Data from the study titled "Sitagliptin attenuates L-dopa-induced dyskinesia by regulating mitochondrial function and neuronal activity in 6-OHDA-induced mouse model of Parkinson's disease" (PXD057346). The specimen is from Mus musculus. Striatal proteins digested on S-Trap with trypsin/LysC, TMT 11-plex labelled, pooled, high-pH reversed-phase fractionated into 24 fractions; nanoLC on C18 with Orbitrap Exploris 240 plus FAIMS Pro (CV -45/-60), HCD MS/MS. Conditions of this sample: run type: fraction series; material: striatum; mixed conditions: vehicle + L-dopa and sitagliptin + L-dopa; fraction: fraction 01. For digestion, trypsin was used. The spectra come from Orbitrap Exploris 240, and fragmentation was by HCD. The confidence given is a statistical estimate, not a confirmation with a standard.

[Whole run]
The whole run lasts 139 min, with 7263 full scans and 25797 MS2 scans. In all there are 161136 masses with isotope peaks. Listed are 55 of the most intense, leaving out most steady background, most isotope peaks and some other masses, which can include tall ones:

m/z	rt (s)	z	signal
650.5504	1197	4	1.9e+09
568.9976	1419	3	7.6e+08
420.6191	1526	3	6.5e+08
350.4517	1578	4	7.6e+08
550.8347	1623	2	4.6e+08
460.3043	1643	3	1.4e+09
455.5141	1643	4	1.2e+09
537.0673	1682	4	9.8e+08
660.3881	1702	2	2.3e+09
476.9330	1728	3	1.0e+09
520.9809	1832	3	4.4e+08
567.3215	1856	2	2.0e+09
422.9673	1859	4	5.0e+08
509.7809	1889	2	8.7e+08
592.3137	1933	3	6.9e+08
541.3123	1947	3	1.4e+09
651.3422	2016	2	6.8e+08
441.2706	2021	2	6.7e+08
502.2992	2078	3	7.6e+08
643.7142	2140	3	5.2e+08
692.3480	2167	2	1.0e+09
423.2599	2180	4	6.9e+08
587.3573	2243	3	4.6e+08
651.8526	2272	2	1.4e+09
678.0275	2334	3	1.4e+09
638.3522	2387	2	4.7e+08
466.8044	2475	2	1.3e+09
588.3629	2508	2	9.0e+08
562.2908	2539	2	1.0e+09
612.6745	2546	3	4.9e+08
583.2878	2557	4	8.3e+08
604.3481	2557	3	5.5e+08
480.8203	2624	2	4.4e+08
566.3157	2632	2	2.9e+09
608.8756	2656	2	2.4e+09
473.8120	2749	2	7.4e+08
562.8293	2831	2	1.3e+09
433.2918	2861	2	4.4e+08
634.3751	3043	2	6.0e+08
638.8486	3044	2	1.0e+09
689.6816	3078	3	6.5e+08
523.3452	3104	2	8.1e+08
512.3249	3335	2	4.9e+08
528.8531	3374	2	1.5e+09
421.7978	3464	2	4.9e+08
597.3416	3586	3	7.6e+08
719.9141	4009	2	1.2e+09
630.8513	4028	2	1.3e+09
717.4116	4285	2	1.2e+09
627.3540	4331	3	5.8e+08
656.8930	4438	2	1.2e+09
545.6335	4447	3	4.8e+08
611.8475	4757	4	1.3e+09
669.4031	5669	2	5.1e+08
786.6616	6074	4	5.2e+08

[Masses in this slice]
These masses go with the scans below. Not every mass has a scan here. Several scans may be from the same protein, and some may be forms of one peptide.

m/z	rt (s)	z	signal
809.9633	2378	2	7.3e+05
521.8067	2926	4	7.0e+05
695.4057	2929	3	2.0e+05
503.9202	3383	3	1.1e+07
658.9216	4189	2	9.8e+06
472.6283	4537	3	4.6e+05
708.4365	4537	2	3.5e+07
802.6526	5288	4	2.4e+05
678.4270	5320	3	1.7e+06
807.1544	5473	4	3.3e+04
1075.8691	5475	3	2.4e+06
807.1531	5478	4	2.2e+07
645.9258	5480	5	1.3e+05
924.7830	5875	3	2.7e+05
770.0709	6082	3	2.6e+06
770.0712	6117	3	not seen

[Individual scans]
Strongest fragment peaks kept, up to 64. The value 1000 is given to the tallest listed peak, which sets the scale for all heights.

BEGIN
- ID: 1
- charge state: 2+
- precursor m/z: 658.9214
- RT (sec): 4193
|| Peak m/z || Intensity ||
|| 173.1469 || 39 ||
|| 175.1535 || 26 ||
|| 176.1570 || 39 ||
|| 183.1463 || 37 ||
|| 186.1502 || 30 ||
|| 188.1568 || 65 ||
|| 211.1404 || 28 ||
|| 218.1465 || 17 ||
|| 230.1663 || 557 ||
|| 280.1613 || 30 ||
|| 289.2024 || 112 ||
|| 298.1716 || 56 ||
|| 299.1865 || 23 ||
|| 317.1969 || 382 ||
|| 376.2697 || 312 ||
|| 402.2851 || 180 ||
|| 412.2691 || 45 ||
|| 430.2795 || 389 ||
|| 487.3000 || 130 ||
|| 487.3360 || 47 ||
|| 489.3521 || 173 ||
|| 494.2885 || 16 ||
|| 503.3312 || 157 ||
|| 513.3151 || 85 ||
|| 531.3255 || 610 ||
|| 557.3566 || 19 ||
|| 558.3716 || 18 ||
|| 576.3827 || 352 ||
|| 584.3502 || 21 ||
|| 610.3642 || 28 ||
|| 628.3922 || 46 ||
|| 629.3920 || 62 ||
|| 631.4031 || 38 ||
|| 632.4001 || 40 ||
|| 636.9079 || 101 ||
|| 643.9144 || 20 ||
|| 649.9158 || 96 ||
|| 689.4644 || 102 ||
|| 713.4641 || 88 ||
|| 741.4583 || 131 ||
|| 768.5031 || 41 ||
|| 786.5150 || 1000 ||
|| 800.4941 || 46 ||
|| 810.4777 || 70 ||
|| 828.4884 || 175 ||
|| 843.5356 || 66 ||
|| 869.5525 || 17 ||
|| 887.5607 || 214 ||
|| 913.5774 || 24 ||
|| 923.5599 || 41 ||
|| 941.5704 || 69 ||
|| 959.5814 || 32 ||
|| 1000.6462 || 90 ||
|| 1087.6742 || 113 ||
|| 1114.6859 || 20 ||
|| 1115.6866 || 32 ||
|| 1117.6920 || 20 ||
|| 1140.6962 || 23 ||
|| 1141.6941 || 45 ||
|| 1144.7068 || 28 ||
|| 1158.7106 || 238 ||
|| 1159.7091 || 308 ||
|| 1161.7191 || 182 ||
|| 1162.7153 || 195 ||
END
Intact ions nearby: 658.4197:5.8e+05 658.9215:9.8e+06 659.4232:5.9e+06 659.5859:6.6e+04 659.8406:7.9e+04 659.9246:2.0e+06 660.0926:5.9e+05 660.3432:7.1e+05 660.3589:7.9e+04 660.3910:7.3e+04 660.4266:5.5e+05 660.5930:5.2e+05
Peak labels: 376.2697 y1 +K(+229.16), 489.3521 y2 +L, 576.3827 y3 +S, 689.4644 y4 +L, 786.5150 y5 +P, 887.5607 y6 +T, 1000.6462 y7 +L, 317.1969 b1 +(+229.16)-S, 430.2795 b2 +L, 531.3255 b3 +T, 741.4583 b5 +PL, 828.4884 b6 +S, 941.5704 b7 +L, 558.3716 y3-H2O, 768.5031 y5-H2O, 869.5525 y6-H2O, 412.2691 b2-H2O, 513.3151 b3-H2O, 610.3642 b4-H2O, 810.4777 b6-H2O, 923.5599 b7-H2O, 289.2024 a1, 402.2851 a2, 503.3312 a3, 713.4641 a5, 800.4941 a6, 913.5774 a7, 649.9158 precursor-H2O++, 183.1463 internal PL-CO, 211.1404 internal PL, 280.1613 internal PLS-H2O, 298.1716 internal PLS, 230.1663 whole tag
First choice: (+229.16)-SLTPLSLK(+229.16), probability 99%

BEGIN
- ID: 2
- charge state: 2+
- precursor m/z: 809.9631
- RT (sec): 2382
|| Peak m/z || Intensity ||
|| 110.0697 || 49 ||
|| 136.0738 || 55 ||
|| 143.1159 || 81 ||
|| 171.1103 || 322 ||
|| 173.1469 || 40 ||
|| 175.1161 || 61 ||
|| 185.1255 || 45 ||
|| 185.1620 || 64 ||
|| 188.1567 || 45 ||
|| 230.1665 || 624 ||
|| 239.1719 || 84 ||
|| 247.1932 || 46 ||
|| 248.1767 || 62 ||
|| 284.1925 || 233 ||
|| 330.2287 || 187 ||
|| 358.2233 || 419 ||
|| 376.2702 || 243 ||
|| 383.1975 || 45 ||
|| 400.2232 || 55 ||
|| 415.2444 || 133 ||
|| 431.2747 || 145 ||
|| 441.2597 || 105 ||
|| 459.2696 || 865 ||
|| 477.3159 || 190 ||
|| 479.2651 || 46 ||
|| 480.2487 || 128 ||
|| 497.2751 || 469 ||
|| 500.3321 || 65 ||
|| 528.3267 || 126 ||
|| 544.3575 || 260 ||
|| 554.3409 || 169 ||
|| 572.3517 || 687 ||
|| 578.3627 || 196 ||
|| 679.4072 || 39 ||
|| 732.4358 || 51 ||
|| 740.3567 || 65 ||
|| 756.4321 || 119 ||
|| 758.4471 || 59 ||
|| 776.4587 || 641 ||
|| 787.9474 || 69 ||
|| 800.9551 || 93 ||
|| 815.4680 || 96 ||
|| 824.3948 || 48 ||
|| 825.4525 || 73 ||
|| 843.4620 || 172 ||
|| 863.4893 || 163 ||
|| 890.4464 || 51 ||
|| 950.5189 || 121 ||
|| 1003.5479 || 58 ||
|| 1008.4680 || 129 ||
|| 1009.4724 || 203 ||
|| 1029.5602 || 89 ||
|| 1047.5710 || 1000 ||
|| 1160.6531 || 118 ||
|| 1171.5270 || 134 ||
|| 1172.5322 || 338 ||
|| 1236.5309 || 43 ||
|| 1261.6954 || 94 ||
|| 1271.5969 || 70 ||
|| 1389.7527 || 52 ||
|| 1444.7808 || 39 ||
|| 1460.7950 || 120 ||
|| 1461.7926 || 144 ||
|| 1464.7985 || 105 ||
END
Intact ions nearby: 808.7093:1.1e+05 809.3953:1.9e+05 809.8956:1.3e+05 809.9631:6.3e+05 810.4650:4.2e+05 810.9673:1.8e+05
Peak labels: 376.2702 y1 +K(+229.16), 477.3159 y2 +T, 578.3627 y3 +T, 679.4072 y4 +T, 776.4587 y5 +P, 863.4893 y6 +S, 950.5189 y7 +S, 1047.5710 y8 +P, 1160.6531 y9 +L, 1261.6954 y10 +T, 358.2233 b1 +(+229.16)-Q, 459.2696 b2 +T, 572.3517 b3 +L, 756.4321 b5 +PS, 843.4620 b6 +S, 758.4471 y5-H2O, 1029.5602 y8-H2O, 441.2597 b2-H2O, 554.3409 b3-H2O, 825.4525 b6-H2O, 330.2287 a1, 431.2747 a2, 544.3575 a3, 815.4680 a6, 800.9551 precursor-H2O++, 230.1665 whole tag
First choice: (+229.16)-QTLPSSPTTTK(+229.16), probability 99%

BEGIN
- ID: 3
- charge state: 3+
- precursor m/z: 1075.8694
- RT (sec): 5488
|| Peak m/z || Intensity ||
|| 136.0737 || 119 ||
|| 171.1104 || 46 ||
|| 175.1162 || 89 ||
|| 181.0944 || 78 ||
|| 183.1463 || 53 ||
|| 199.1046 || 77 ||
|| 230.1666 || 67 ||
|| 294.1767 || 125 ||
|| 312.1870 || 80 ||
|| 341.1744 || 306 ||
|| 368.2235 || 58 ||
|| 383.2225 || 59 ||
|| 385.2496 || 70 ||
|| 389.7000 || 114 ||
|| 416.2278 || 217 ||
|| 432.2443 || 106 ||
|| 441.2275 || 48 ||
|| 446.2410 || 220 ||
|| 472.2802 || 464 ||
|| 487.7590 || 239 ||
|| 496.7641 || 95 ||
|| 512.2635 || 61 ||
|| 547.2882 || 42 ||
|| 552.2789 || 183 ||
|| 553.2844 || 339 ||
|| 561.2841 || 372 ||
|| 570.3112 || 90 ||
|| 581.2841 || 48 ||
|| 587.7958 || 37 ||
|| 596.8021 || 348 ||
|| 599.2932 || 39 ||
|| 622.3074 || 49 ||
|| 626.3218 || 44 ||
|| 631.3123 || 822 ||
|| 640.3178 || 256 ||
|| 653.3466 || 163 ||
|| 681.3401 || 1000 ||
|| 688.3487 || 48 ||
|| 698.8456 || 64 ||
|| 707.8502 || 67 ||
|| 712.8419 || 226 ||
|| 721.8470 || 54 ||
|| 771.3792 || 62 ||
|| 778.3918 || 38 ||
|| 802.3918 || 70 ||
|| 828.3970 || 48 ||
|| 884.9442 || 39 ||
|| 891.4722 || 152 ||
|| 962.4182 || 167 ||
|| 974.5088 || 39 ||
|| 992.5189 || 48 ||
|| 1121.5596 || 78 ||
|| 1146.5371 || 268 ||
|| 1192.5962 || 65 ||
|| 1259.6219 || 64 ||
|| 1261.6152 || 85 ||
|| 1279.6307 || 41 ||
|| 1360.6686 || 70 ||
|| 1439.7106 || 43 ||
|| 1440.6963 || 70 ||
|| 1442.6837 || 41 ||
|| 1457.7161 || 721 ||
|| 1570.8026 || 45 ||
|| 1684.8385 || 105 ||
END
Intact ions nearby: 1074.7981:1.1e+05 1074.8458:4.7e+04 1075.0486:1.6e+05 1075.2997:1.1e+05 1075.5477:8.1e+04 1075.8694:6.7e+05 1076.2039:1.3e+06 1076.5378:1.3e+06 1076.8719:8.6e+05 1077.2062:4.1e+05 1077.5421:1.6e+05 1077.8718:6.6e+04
Peak labels: 175.1162 y1 +R, 385.2496 y3 +PL, 472.2802 y4 +S, 688.3487 y6 +TD, 802.3918 y7 +N, 962.4182 y8 +C(+57.02), 1146.5371 y10 +AL, 1259.6219 y11 +I, 1360.6686 y12 +T, 1457.7161 y13 +P, 1570.8026 y14 +L, 1684.8385 y15 +N, 416.2278 b2 +(+229.16)-AD, 553.2844 b3 +H, 681.3401 b4 +Q, 341.1744 b4++, 778.3918 b5 +P, 389.7000 b5++, 891.4722 b6 +L, 446.2410 b6++, 992.5189 b7 +T, 496.7641 b7++, 1121.5596 b8 +E, 561.2841 b8++, 1192.5962 b9 +A, 596.8021 b9++, 1279.6307 b10 +S, 640.3178 b10++, 1442.6837 b11 +Y, 721.8470 b11++, 771.3792 b12++ +V, 828.3970 b13++ +N, 884.9442 b14++ +L, 368.2235 y3-NH3, 1439.7106 y13-H2O, 1440.6963 y13-NH3, 974.5088 b7-H2O, 487.7590 b7-H2O++, 552.2789 b8-H2O++, 587.7958 b9-H2O++, 1261.6152 b10-H2O, 631.3123 b10-H2O++, 712.8419 b11-H2O++, 653.3466 a4, 171.1104 internal PT-CO, 181.0944 internal PT-H2O, 199.1046 internal PT, 294.1767 internal PLT-H2O, 312.1870 internal PLT, 383.2225 internal PTIA, 441.2275 internal PLTE, 512.2635 internal PLTEA, 599.2932 internal PLTEAS, 136.0737 Imm-Y, 230.1666 whole tag
First choice: (+229.16)-ADHQPLTEASYVNLPTIALC(+57.02)NTDSPLR, probability 99%

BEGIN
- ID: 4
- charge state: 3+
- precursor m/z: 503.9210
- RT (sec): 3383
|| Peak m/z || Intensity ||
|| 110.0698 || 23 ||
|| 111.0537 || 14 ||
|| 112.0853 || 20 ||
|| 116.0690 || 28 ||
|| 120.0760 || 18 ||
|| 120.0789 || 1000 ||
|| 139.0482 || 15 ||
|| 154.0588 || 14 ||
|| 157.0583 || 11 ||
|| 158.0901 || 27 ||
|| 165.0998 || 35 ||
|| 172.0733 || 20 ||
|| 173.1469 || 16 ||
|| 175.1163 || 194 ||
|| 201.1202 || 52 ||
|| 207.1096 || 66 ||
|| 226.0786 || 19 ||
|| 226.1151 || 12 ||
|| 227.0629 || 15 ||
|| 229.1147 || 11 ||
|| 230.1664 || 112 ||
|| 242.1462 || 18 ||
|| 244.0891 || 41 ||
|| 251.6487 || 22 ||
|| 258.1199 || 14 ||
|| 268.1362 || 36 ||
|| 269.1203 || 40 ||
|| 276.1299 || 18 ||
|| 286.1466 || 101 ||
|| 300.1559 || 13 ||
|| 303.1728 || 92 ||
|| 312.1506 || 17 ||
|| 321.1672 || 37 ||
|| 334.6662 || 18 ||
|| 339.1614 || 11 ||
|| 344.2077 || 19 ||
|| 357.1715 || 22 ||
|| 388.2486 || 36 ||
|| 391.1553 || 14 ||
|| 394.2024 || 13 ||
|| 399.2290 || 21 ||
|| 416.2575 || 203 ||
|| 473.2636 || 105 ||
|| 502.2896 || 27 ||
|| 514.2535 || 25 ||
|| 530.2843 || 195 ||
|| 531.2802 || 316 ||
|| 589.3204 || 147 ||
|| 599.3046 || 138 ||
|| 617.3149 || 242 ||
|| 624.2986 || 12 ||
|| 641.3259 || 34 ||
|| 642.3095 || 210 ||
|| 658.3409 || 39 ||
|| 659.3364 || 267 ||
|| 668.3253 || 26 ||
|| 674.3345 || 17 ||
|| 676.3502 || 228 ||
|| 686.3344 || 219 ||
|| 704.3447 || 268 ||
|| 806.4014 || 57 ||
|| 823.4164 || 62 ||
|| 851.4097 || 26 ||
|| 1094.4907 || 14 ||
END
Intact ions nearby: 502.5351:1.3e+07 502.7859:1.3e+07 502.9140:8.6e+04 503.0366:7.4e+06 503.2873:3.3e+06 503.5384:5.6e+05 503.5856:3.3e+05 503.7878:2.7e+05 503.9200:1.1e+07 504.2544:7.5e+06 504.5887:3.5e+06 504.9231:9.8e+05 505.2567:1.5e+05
Peak labels: 175.1163 y1 +R, 303.1728 y2 +Q, 416.2575 y3 +I, 531.2802 y4 +D, 659.3364 y5 +Q, 806.4014 y6 +F, 473.2636 b2 +(+229.16)-WG, 530.2843 b3 +G, 617.3149 b4 +S, 704.3447 b5 +S, 851.4097 b6 +F, 1094.4907 b8 +QD, 158.0901 y1-NH3, 286.1466 y2-NH3, 399.2290 y3-NH3, 514.2535 y4-NH3, 641.3259 y5-H2O, 642.3095 y5-NH3, 321.1672 y5-H2O++, 599.3046 b4-H2O, 686.3344 b5-H2O, 388.2486 a1, 502.2896 a3, 589.3204 a4, 676.3502 a5, 823.4164 a6, 201.1202 internal DI-CO, 229.1147 internal DI, 242.1462 internal IQ, 244.0891 internal QD, 276.1299 internal FQ, 357.1715 internal QDI, 391.1553 internal FQD, 112.0853 Imm-R-NH3, 120.0789 Imm-F, 230.1664 whole tag
First choice: (+229.16)-WGGSSFQDIQR, probability 98%

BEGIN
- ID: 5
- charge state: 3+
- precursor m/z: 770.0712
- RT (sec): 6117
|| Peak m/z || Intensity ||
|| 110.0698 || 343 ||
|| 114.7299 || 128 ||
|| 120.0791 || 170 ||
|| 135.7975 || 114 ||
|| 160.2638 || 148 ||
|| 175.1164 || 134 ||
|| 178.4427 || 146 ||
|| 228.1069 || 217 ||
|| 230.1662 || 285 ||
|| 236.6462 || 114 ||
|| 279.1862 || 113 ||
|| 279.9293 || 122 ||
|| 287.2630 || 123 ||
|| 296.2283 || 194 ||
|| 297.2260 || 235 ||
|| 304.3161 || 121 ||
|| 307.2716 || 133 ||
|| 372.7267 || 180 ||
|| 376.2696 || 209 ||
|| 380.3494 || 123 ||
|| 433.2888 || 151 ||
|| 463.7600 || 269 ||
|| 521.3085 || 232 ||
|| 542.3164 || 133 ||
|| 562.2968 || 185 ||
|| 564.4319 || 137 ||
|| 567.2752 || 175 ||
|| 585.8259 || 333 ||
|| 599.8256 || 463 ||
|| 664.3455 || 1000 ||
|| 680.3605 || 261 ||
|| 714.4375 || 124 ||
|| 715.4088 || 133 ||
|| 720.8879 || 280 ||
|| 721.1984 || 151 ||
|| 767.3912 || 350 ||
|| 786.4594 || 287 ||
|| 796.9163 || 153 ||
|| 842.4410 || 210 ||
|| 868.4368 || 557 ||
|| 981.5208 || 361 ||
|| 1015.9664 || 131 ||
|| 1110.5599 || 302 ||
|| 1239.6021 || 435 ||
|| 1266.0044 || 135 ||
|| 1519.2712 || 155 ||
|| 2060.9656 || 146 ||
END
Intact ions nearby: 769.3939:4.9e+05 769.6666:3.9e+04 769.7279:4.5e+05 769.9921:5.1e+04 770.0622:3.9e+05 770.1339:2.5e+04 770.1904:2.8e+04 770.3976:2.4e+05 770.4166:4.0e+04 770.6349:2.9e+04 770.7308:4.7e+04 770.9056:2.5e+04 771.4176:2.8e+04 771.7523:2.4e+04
Peak labels: 175.1164 y1 +R, 567.2752 y5, 680.3605 y6 +L, 767.3912 y7 +S, 868.4368 y8 +T, 981.5208 y9 +L, 1110.5599 y10 +E, 1239.6021 y11 +E, 599.8256 b9++, 664.3455 b10++ +E, 720.8879 b11++ +L, 842.4410 b6-NH3, 120.0791 Imm-F, 230.1662 whole tag
First choice: (+229.16)-SRTPTSPLEELTSLFTSGR, probability 90%

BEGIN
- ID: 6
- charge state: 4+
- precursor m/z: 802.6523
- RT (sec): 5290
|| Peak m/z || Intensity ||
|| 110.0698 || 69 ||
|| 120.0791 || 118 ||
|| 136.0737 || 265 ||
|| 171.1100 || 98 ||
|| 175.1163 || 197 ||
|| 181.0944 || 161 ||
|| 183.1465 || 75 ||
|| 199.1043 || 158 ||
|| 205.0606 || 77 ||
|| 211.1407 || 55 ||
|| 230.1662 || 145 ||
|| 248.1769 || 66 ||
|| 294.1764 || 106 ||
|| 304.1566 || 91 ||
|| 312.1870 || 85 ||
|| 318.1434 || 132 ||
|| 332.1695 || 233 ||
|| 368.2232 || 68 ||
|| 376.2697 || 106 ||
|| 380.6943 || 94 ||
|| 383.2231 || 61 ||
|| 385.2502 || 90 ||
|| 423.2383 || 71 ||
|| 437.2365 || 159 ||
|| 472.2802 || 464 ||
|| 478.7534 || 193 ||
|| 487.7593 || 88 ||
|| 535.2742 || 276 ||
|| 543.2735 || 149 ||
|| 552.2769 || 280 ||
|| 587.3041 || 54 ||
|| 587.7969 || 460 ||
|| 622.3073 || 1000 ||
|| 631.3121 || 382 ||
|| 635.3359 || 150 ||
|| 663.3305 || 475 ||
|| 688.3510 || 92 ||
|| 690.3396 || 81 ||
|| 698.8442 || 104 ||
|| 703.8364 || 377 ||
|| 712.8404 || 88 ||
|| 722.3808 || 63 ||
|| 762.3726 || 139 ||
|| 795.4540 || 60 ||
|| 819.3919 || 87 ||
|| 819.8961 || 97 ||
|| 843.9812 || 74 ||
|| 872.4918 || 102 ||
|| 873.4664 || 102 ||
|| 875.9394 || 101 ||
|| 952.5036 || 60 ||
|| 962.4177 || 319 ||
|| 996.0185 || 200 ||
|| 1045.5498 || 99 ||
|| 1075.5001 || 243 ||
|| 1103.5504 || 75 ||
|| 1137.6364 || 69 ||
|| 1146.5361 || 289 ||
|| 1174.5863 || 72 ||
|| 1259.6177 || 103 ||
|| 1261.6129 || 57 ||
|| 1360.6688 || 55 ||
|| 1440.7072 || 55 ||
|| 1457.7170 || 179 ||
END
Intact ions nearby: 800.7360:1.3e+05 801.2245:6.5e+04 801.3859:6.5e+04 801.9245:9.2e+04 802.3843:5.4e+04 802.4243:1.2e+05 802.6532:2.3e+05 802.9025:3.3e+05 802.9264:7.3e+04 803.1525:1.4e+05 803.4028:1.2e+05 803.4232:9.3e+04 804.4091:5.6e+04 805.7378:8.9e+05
Compared with scan 3, the neutral mass is about 18.01 Da lighter. Recurring here: that scan's y3, y4, y6, y8, y10, y11, y12 and y13. Moved by the same mass, divided by the ion's charge: scan 3's b3 to 535.2742, b4 to 663.3305, b4++ to 332.1695, b5++ to 380.6943, b6 to 873.4664.
Peak labels: 175.1163 y1 +R, 385.2502 y3 +PL, 472.2802 y4 +S, 587.3041 y5 +D, 688.3510 y6 +T, 962.4177 y8 +C(+57.02)N, 1075.5001 y9 +L, 1146.5361 y10 +A, 1259.6177 y11 +I, 1360.6688 y12 +T, 1457.7170 y13 +P, 535.2742 b3 +(+229.16)-AD(-18.01)H, 663.3305 b4 +Q, 332.1695 b4++, 380.6943 b5++ +P, 873.4664 b6 +L, 437.2365 b6++, 487.7593 b7++ +T, 1103.5504 b8 +E, 552.2769 b8++, 1174.5863 b9 +A, 587.7969 b9++, 1261.6129 b10 +S, 631.3121 b10++, 712.8404 b11++ +Y, 762.3726 b12++ +V, 819.3919 b13++ +N, 875.9394 b14++ +L, 368.2232 y3-NH3, 478.7534 b7-H2O++, 543.2735 b8-H2O++, 622.3073 b10-H2O++, 703.8364 b11-H2O++, 635.3359 a4, 171.1100 internal PT-CO, 181.0944 internal PT-H2O, 183.1465 internal PL-CO, 199.1043 internal PT, 211.1407 internal PL, 294.1764 internal PLT-H2O, 312.1870 internal PLT, 383.2231 internal PTIA, 110.0698 Imm-H, 136.0737 Imm-Y, 230.1662 whole tag, 819.8961 b13++ isotope
First choice: (+229.16)-AD(-18.01)HQPLTEASYVNLPTIALC(+57.02)NTDSPLR, probability 85%

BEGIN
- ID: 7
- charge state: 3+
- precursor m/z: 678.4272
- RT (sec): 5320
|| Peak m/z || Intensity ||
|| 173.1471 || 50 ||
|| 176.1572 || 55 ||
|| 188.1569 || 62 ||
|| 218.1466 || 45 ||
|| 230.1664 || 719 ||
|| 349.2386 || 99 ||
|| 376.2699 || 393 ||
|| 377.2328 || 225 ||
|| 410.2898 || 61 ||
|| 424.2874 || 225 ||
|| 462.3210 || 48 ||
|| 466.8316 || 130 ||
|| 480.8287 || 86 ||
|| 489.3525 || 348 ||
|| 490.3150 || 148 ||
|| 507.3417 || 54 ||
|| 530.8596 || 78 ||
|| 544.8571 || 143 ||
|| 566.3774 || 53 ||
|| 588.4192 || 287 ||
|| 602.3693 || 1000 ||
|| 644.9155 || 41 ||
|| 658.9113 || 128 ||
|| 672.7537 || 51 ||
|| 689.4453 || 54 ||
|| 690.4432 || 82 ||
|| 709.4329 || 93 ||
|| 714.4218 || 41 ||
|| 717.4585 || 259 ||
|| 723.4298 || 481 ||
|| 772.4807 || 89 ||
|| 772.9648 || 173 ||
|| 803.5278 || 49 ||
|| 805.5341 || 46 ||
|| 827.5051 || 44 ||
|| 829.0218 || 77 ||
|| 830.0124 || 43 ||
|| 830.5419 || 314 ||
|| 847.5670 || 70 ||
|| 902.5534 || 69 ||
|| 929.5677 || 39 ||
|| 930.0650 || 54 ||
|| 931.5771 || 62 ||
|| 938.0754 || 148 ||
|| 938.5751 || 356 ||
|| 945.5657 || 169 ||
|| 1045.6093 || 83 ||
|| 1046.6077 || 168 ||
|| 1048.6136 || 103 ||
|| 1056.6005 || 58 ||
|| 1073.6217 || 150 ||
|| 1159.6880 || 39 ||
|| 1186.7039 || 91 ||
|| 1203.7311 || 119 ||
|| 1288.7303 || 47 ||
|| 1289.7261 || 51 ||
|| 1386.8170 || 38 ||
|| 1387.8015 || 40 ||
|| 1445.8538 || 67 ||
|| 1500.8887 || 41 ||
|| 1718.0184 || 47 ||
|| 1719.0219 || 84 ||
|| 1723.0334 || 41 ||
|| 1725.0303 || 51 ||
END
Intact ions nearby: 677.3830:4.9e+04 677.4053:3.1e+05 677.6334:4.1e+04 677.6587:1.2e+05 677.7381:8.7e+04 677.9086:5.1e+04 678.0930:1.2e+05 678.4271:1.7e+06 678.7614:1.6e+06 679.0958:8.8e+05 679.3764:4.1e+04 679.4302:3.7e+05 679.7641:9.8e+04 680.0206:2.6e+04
Peak labels: 376.2699 y1 +K(+229.16), 489.3525 y2 +L, 588.4192 y3 +V, 717.4585 y4 +E, 830.5419 y5 +I, 945.5657 y6 +D, 1073.6217 y7 +Q, 1186.7039 y8 +I, 772.4807 y9++ +K(+229.16), 829.0218 y10++ +I, 377.2328 b1 +(+229.16)-F, 490.3150 b2 +I, 847.5670 b3 +K(+229.16), 424.2874 b3++, 480.8287 b4++ +I, 544.8571 b5++ +Q, 1203.7311 b6 +D, 602.3693 b6++, 658.9113 b7++ +I, 1445.8538 b8 +E, 723.4298 b8++, 772.9648 b9++ +V, 1056.6005 y7-NH3, 714.4218 b8-H2O++, 349.2386 a1, 462.3210 a2, 672.7537 precursor-NH3+++, 230.1664 whole tag
First choice: (+229.16)-FIK(+229.16)IQDIEVLK(+229.16), probability 99%

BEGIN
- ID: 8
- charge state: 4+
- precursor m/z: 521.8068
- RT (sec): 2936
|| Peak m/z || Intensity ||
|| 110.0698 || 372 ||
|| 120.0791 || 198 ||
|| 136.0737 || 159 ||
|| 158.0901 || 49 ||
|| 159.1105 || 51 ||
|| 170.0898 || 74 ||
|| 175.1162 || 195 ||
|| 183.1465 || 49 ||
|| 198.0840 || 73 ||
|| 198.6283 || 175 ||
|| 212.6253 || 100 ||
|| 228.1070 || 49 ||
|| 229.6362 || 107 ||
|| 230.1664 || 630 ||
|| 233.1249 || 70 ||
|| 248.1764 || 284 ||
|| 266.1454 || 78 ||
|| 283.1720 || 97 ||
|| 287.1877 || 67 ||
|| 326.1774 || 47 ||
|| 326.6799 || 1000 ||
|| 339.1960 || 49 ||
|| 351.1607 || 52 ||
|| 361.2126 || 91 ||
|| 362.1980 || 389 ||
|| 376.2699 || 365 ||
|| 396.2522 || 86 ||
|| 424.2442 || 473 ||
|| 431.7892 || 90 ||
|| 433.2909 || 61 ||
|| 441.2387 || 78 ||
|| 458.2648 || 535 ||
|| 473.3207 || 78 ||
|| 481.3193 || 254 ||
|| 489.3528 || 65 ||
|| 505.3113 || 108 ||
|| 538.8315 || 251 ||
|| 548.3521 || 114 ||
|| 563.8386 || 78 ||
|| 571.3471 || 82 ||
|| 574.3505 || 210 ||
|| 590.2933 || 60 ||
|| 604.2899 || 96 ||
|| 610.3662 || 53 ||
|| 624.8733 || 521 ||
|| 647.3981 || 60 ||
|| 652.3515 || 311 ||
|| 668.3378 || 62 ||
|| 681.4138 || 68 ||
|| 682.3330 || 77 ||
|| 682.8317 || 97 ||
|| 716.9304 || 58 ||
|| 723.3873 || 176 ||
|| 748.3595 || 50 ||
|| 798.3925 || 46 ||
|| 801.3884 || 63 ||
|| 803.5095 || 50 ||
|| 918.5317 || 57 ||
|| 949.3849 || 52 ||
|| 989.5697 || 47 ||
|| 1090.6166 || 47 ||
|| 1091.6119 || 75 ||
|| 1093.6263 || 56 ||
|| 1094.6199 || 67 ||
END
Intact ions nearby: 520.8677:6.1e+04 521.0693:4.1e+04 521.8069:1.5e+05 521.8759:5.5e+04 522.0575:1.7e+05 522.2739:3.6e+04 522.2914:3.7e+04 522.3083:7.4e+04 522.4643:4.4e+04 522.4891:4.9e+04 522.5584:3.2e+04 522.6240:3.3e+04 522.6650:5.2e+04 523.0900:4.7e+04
Peak labels: 376.2699 y1 +K(+229.16), 505.3113 y2 +E, 431.7892 y3++ +K(+229.16), 481.3193 y4++ +V, 538.8315 y5++ +D, 574.3505 y6++ +A, 624.8733 y7++ +T, 681.4138 y8++ +L, 716.9304 y9++ +A, 287.1877 b1 +(+229.16)-G, 424.2442 b2 +H, 212.6253 b2++, 652.3515 b4 +LD, 326.6799 b4++, 723.3873 b5 +A, 362.1980 b5++, 396.2522 a2, 110.0698 Imm-H, 230.1664 whole tag
First choice: (+229.16)-GHLDALTADVK(+229.16)EK(+229.16), probability 99%

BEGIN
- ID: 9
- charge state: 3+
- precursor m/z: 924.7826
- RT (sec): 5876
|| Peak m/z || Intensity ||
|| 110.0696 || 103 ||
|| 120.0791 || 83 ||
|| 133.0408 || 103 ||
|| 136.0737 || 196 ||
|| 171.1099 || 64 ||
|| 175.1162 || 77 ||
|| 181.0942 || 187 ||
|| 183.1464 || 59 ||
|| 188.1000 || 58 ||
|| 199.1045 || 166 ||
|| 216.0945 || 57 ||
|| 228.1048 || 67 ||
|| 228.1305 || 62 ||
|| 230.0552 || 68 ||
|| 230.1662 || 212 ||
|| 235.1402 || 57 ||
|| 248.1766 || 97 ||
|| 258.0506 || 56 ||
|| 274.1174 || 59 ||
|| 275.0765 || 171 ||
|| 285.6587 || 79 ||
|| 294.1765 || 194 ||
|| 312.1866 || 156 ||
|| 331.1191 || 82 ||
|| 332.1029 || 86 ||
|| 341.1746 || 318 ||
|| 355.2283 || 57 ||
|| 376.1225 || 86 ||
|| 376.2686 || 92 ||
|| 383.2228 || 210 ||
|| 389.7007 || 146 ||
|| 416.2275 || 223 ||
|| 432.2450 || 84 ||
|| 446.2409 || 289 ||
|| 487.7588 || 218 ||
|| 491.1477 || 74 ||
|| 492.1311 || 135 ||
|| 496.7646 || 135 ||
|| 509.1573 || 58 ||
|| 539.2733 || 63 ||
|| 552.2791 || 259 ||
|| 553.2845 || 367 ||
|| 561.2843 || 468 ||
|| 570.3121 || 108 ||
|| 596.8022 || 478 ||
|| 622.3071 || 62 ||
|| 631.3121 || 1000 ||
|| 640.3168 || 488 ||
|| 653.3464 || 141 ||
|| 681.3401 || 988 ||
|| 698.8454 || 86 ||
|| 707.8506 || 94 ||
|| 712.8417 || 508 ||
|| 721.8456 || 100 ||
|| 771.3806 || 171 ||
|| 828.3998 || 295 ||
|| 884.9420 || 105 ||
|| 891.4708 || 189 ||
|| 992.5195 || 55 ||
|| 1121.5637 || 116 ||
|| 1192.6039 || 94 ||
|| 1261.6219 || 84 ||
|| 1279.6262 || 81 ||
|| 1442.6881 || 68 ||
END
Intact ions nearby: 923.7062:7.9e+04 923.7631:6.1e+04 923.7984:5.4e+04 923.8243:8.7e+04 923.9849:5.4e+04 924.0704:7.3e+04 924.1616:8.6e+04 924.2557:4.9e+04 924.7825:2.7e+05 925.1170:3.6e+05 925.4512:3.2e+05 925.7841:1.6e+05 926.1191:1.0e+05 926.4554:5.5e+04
Against scan 3, the neutral mass is about 453.26 Da lighter. Shared peaks include that scan's b9++, b10, b10++, b11, b11++, b12++, b13++ and b14++. Shifted by that mass: that scan's y8 to 509.1573 (y4 here).
Peak labels: 509.1573 y4, 416.2275 b2 +(+229.16)-AD, 553.2845 b3 +H, 681.3401 b4 +Q, 341.1746 b4++, 389.7007 b5++ +P, 891.4708 b6 +L, 446.2409 b6++, 992.5195 b7 +T, 496.7646 b7++, 1121.5637 b8 +E, 561.2843 b8++, 1192.6039 b9 +A, 596.8022 b9++, 1279.6262 b10 +S, 640.3168 b10++, 1442.6881 b11 +Y, 721.8456 b11++, 771.3806 b12++ +V, 828.3998 b13++ +N, 884.9420 b14++ +L, 331.1191 y3-H2O, 332.1029 y3-NH3, 491.1477 y4-H2O, 492.1311 y4-NH3, 487.7588 b7-H2O++, 552.2791 b8-H2O++, 1261.6219 b10-H2O, 631.3121 b10-H2O++, 712.8417 b11-H2O++, 653.3464 a4, 171.1099 internal PT-CO, 181.0942 internal PT-H2O, 188.1000 internal NT-CO, 199.1045 internal PT, 216.0945 internal NT, 228.1305 internal NL, 274.1174 internal LC(+57.02), 275.0765 internal C(+57.02)N, 294.1765 internal PLT-H2O, 312.1866 internal PLT, 376.1225 internal C(+57.02)NT, 383.2228 internal PTIA, 110.0696 Imm-H, 133.0408 Imm-C(cam), 136.0737 Imm-Y, 230.1662 whole tag
First choice: (+229.16)-ADHQPLTEASYVNLPTIALC(+57.02)NTD, probability 99%

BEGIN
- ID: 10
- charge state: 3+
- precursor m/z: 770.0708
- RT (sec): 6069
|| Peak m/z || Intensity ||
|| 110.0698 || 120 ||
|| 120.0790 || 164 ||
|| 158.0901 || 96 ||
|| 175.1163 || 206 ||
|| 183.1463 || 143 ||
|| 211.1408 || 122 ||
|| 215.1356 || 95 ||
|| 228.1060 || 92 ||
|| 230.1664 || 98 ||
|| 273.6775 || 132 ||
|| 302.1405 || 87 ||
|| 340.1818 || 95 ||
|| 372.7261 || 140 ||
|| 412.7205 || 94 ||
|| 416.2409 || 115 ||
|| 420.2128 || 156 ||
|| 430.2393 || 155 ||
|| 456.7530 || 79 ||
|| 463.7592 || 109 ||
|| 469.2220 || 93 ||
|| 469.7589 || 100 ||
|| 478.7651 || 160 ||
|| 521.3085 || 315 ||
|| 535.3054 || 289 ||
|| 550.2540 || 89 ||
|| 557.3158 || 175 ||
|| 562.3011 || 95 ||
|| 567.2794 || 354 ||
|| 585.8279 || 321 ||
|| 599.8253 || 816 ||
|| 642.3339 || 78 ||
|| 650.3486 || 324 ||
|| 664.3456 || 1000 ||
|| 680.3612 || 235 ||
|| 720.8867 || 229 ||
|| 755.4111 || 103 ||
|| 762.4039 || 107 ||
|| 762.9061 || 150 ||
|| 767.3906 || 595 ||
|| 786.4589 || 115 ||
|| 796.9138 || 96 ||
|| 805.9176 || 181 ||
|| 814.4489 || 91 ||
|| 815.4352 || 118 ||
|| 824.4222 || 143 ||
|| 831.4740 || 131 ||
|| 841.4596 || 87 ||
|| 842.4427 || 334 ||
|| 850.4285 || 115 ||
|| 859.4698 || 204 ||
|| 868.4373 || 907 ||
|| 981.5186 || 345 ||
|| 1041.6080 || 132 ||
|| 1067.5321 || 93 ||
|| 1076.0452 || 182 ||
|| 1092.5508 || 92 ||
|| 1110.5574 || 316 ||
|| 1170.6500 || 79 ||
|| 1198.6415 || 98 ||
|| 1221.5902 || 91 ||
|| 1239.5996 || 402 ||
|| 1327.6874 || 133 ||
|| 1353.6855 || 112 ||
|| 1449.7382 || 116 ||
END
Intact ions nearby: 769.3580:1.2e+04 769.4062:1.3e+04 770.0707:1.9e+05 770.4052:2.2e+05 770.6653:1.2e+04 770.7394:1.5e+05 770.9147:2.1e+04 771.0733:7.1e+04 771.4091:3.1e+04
Same precursor as scan 5. Recurring here: that scan's y1, y5, y6, y7, y8, y9, y10 and y11.
Peak labels: 175.1163 y1 +R, 420.2128 y4 +TSG, 567.2794 y5 +F, 680.3612 y6 +L, 767.3906 y7 +S, 868.4373 y8 +T, 981.5186 y9 +L, 1110.5574 y10 +E, 1239.5996 y11 +E, 1449.7382 y13 +PL, 859.4698 b6, 430.2393 b6++, 478.7651 b7++ +P, 535.3054 b8++ +L, 1198.6415 b9 +E, 599.8253 b9++, 1327.6874 b10 +E, 664.3456 b10++, 720.8867 b11++ +L, 158.0901 y1-NH3, 302.1405 y3-NH3, 550.2540 y5-NH3, 850.4285 y8-H2O, 1092.5508 y10-H2O, 1221.5902 y11-H2O, 557.3158 b3-NH3, 755.4111 b5-NH3, 841.4596 b6-H2O, 842.4427 b6-NH3, 469.7589 b7-H2O++, 762.4039 b12-H2O++, 805.9176 b13-H2O++, 831.4740 a6, 1170.6500 a9, 183.1463 internal PL-CO, 211.1408 internal PL, 215.1356 internal LT, 340.1818 internal PLE, 469.2220 internal PLEE, 120.0790 Imm-F, 230.1664 whole tag, 762.9061 b12-H2O++ isotope
First choice: (+229.16)-SRTPTSPLEELTSLFTSGR, probability 99%

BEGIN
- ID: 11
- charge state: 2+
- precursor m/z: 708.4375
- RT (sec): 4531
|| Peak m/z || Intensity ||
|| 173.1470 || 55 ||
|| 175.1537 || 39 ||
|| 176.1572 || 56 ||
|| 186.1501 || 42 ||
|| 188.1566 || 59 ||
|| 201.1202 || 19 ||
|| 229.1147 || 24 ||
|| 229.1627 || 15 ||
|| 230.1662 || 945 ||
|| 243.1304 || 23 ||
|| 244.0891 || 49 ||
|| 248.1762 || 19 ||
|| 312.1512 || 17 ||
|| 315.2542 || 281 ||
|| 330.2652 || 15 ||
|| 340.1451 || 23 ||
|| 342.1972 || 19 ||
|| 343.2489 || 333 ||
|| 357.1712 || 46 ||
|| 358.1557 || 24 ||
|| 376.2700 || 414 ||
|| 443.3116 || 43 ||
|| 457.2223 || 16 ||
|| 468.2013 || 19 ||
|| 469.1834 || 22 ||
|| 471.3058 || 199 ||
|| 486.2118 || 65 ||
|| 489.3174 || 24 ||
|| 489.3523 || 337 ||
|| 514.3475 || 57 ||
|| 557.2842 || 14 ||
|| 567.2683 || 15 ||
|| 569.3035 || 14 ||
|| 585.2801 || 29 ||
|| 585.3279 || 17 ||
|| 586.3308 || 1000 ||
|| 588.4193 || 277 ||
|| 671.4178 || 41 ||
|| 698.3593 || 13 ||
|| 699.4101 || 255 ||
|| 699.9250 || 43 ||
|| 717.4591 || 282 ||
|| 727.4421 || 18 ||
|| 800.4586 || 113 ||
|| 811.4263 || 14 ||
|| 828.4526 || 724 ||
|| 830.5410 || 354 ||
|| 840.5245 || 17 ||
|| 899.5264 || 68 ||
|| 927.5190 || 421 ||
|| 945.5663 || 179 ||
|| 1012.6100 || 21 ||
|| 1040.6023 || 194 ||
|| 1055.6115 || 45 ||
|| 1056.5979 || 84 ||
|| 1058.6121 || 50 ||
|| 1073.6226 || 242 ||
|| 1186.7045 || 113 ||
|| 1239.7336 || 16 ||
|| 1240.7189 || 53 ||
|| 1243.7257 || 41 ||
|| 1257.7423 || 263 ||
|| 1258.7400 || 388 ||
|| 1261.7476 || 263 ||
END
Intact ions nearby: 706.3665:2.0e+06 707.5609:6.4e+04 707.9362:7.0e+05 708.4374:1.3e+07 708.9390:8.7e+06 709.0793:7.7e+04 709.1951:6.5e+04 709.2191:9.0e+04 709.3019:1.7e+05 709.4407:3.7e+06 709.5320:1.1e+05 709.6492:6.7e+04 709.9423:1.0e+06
Compared with scan 7, the neutral mass is about 617.40 Da lighter. Recurring here: that scan's y1, y2, y3, y4, y5, y6 and y7. Moved by the same mass: that scan's b6 to 586.3308 (b3 here), b8 to 828.4526 (b5 here).
Peak labels: 376.2700 y1 +K(+229.16), 489.3523 y2 +L, 588.4193 y3 +V, 717.4591 y4 +E, 830.5410 y5 +I, 945.5663 y6 +D, 1073.6226 y7 +Q, 343.2489 b1 +(+229.16)-I, 471.3058 b2 +Q, 586.3308 b3 +D, 699.4101 b4 +I, 828.4526 b5 +E, 927.5190 b6 +V, 1040.6023 b7 +L, 1055.6115 y7-H2O, 1056.5979 y7-NH3, 569.3035 b3-NH3, 811.4263 b5-NH3, 315.2542 a1, 443.3116 a2, 671.4178 a4, 800.4586 a5, 899.5264 a6, 1012.6100 a7, 699.9250 precursor-NH3++, 201.1202 internal DI-CO, 229.1147 internal DI, 243.1304 internal IE, 244.0891 internal QD, 340.1451 internal DIE-H2O, 342.1972 internal IEV, 357.1712 internal QDI, 358.1557 internal DIE, 457.2223 internal DIEV, 486.2118 internal QDIE, 230.1662 whole tag
First choice: (+229.16)-IQDIEVLK(+229.16), probability 99%

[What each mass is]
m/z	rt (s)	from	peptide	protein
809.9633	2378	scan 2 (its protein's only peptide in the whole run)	(+229.16)-QTLPSSPTTTK(+229.16)	Nova1 (rests on one peptide)
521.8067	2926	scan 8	(+229.16)-GHLDALTADVK(+229.16)EK(+229.16)	Nup107
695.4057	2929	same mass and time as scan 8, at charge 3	(+229.16)-GHLDALTADVK(+229.16)EK(+229.16)	Nup107
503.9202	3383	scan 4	(+229.16)-WGGSSFQDIQR	Lgi1
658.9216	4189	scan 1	(+229.16)-SLTPLSLK(+229.16)	Nyap2
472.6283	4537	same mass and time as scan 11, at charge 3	(+229.16)-IQDIEVLK(+229.16)	Lgi1
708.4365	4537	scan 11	(+229.16)-IQDIEVLK(+229.16)	Lgi1
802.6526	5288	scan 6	(+229.16)-AD(-18.01)HQPLTEASYVNLPTIALC(+57.02)NTDSPLR	Rpsa
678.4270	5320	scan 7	(+229.16)-FIK(+229.16)IQDIEVLK(+229.16)	Lgi1
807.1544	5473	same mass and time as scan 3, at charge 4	(+229.16)-ADHQPLTEASYVNLPTIALC(+57.02)NTDSPLR	Rpsa
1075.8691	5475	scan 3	(+229.16)-ADHQPLTEASYVNLPTIALC(+57.02)NTDSPLR	Rpsa
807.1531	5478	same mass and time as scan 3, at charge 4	(+229.16)-ADHQPLTEASYVNLPTIALC(+57.02)NTDSPLR	Rpsa
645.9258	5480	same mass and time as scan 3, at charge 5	(+229.16)-ADHQPLTEASYVNLPTIALC(+57.02)NTDSPLR	Rpsa
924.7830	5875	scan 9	(+229.16)-ADHQPLTEASYVNLPTIALC(+57.02)NTD	Rpsa
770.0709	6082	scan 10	(+229.16)-SRTPTSPLEELTSLFTSGR	Nyap2
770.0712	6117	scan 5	(+229.16)-SRTPTSPLEELTSLFTSGR	Nyap2

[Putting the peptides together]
- Scans 1, 5 and 10: 2 peptides of Neuronal tyrosine-phosphorylated phosphoinositide-3-kinase adapter 2 (Nyap2, Q8BM65). These scans cover residues 474-481 and 533-551 of its 682 residues.
- Scans 3, 6 and 9: 2 peptides of Small ribosomal subunit protein uS2 (Rpsa, P14206). These scans cover residues 129-155 of its 295 residues.
- Scans 4, 7 and 11: 3 peptides of Leucine-rich glioma-inactivated protein 1 (Lgi1, Q9JIA1). These scans cover residues 318-328 and 460-470 of its 557 residues.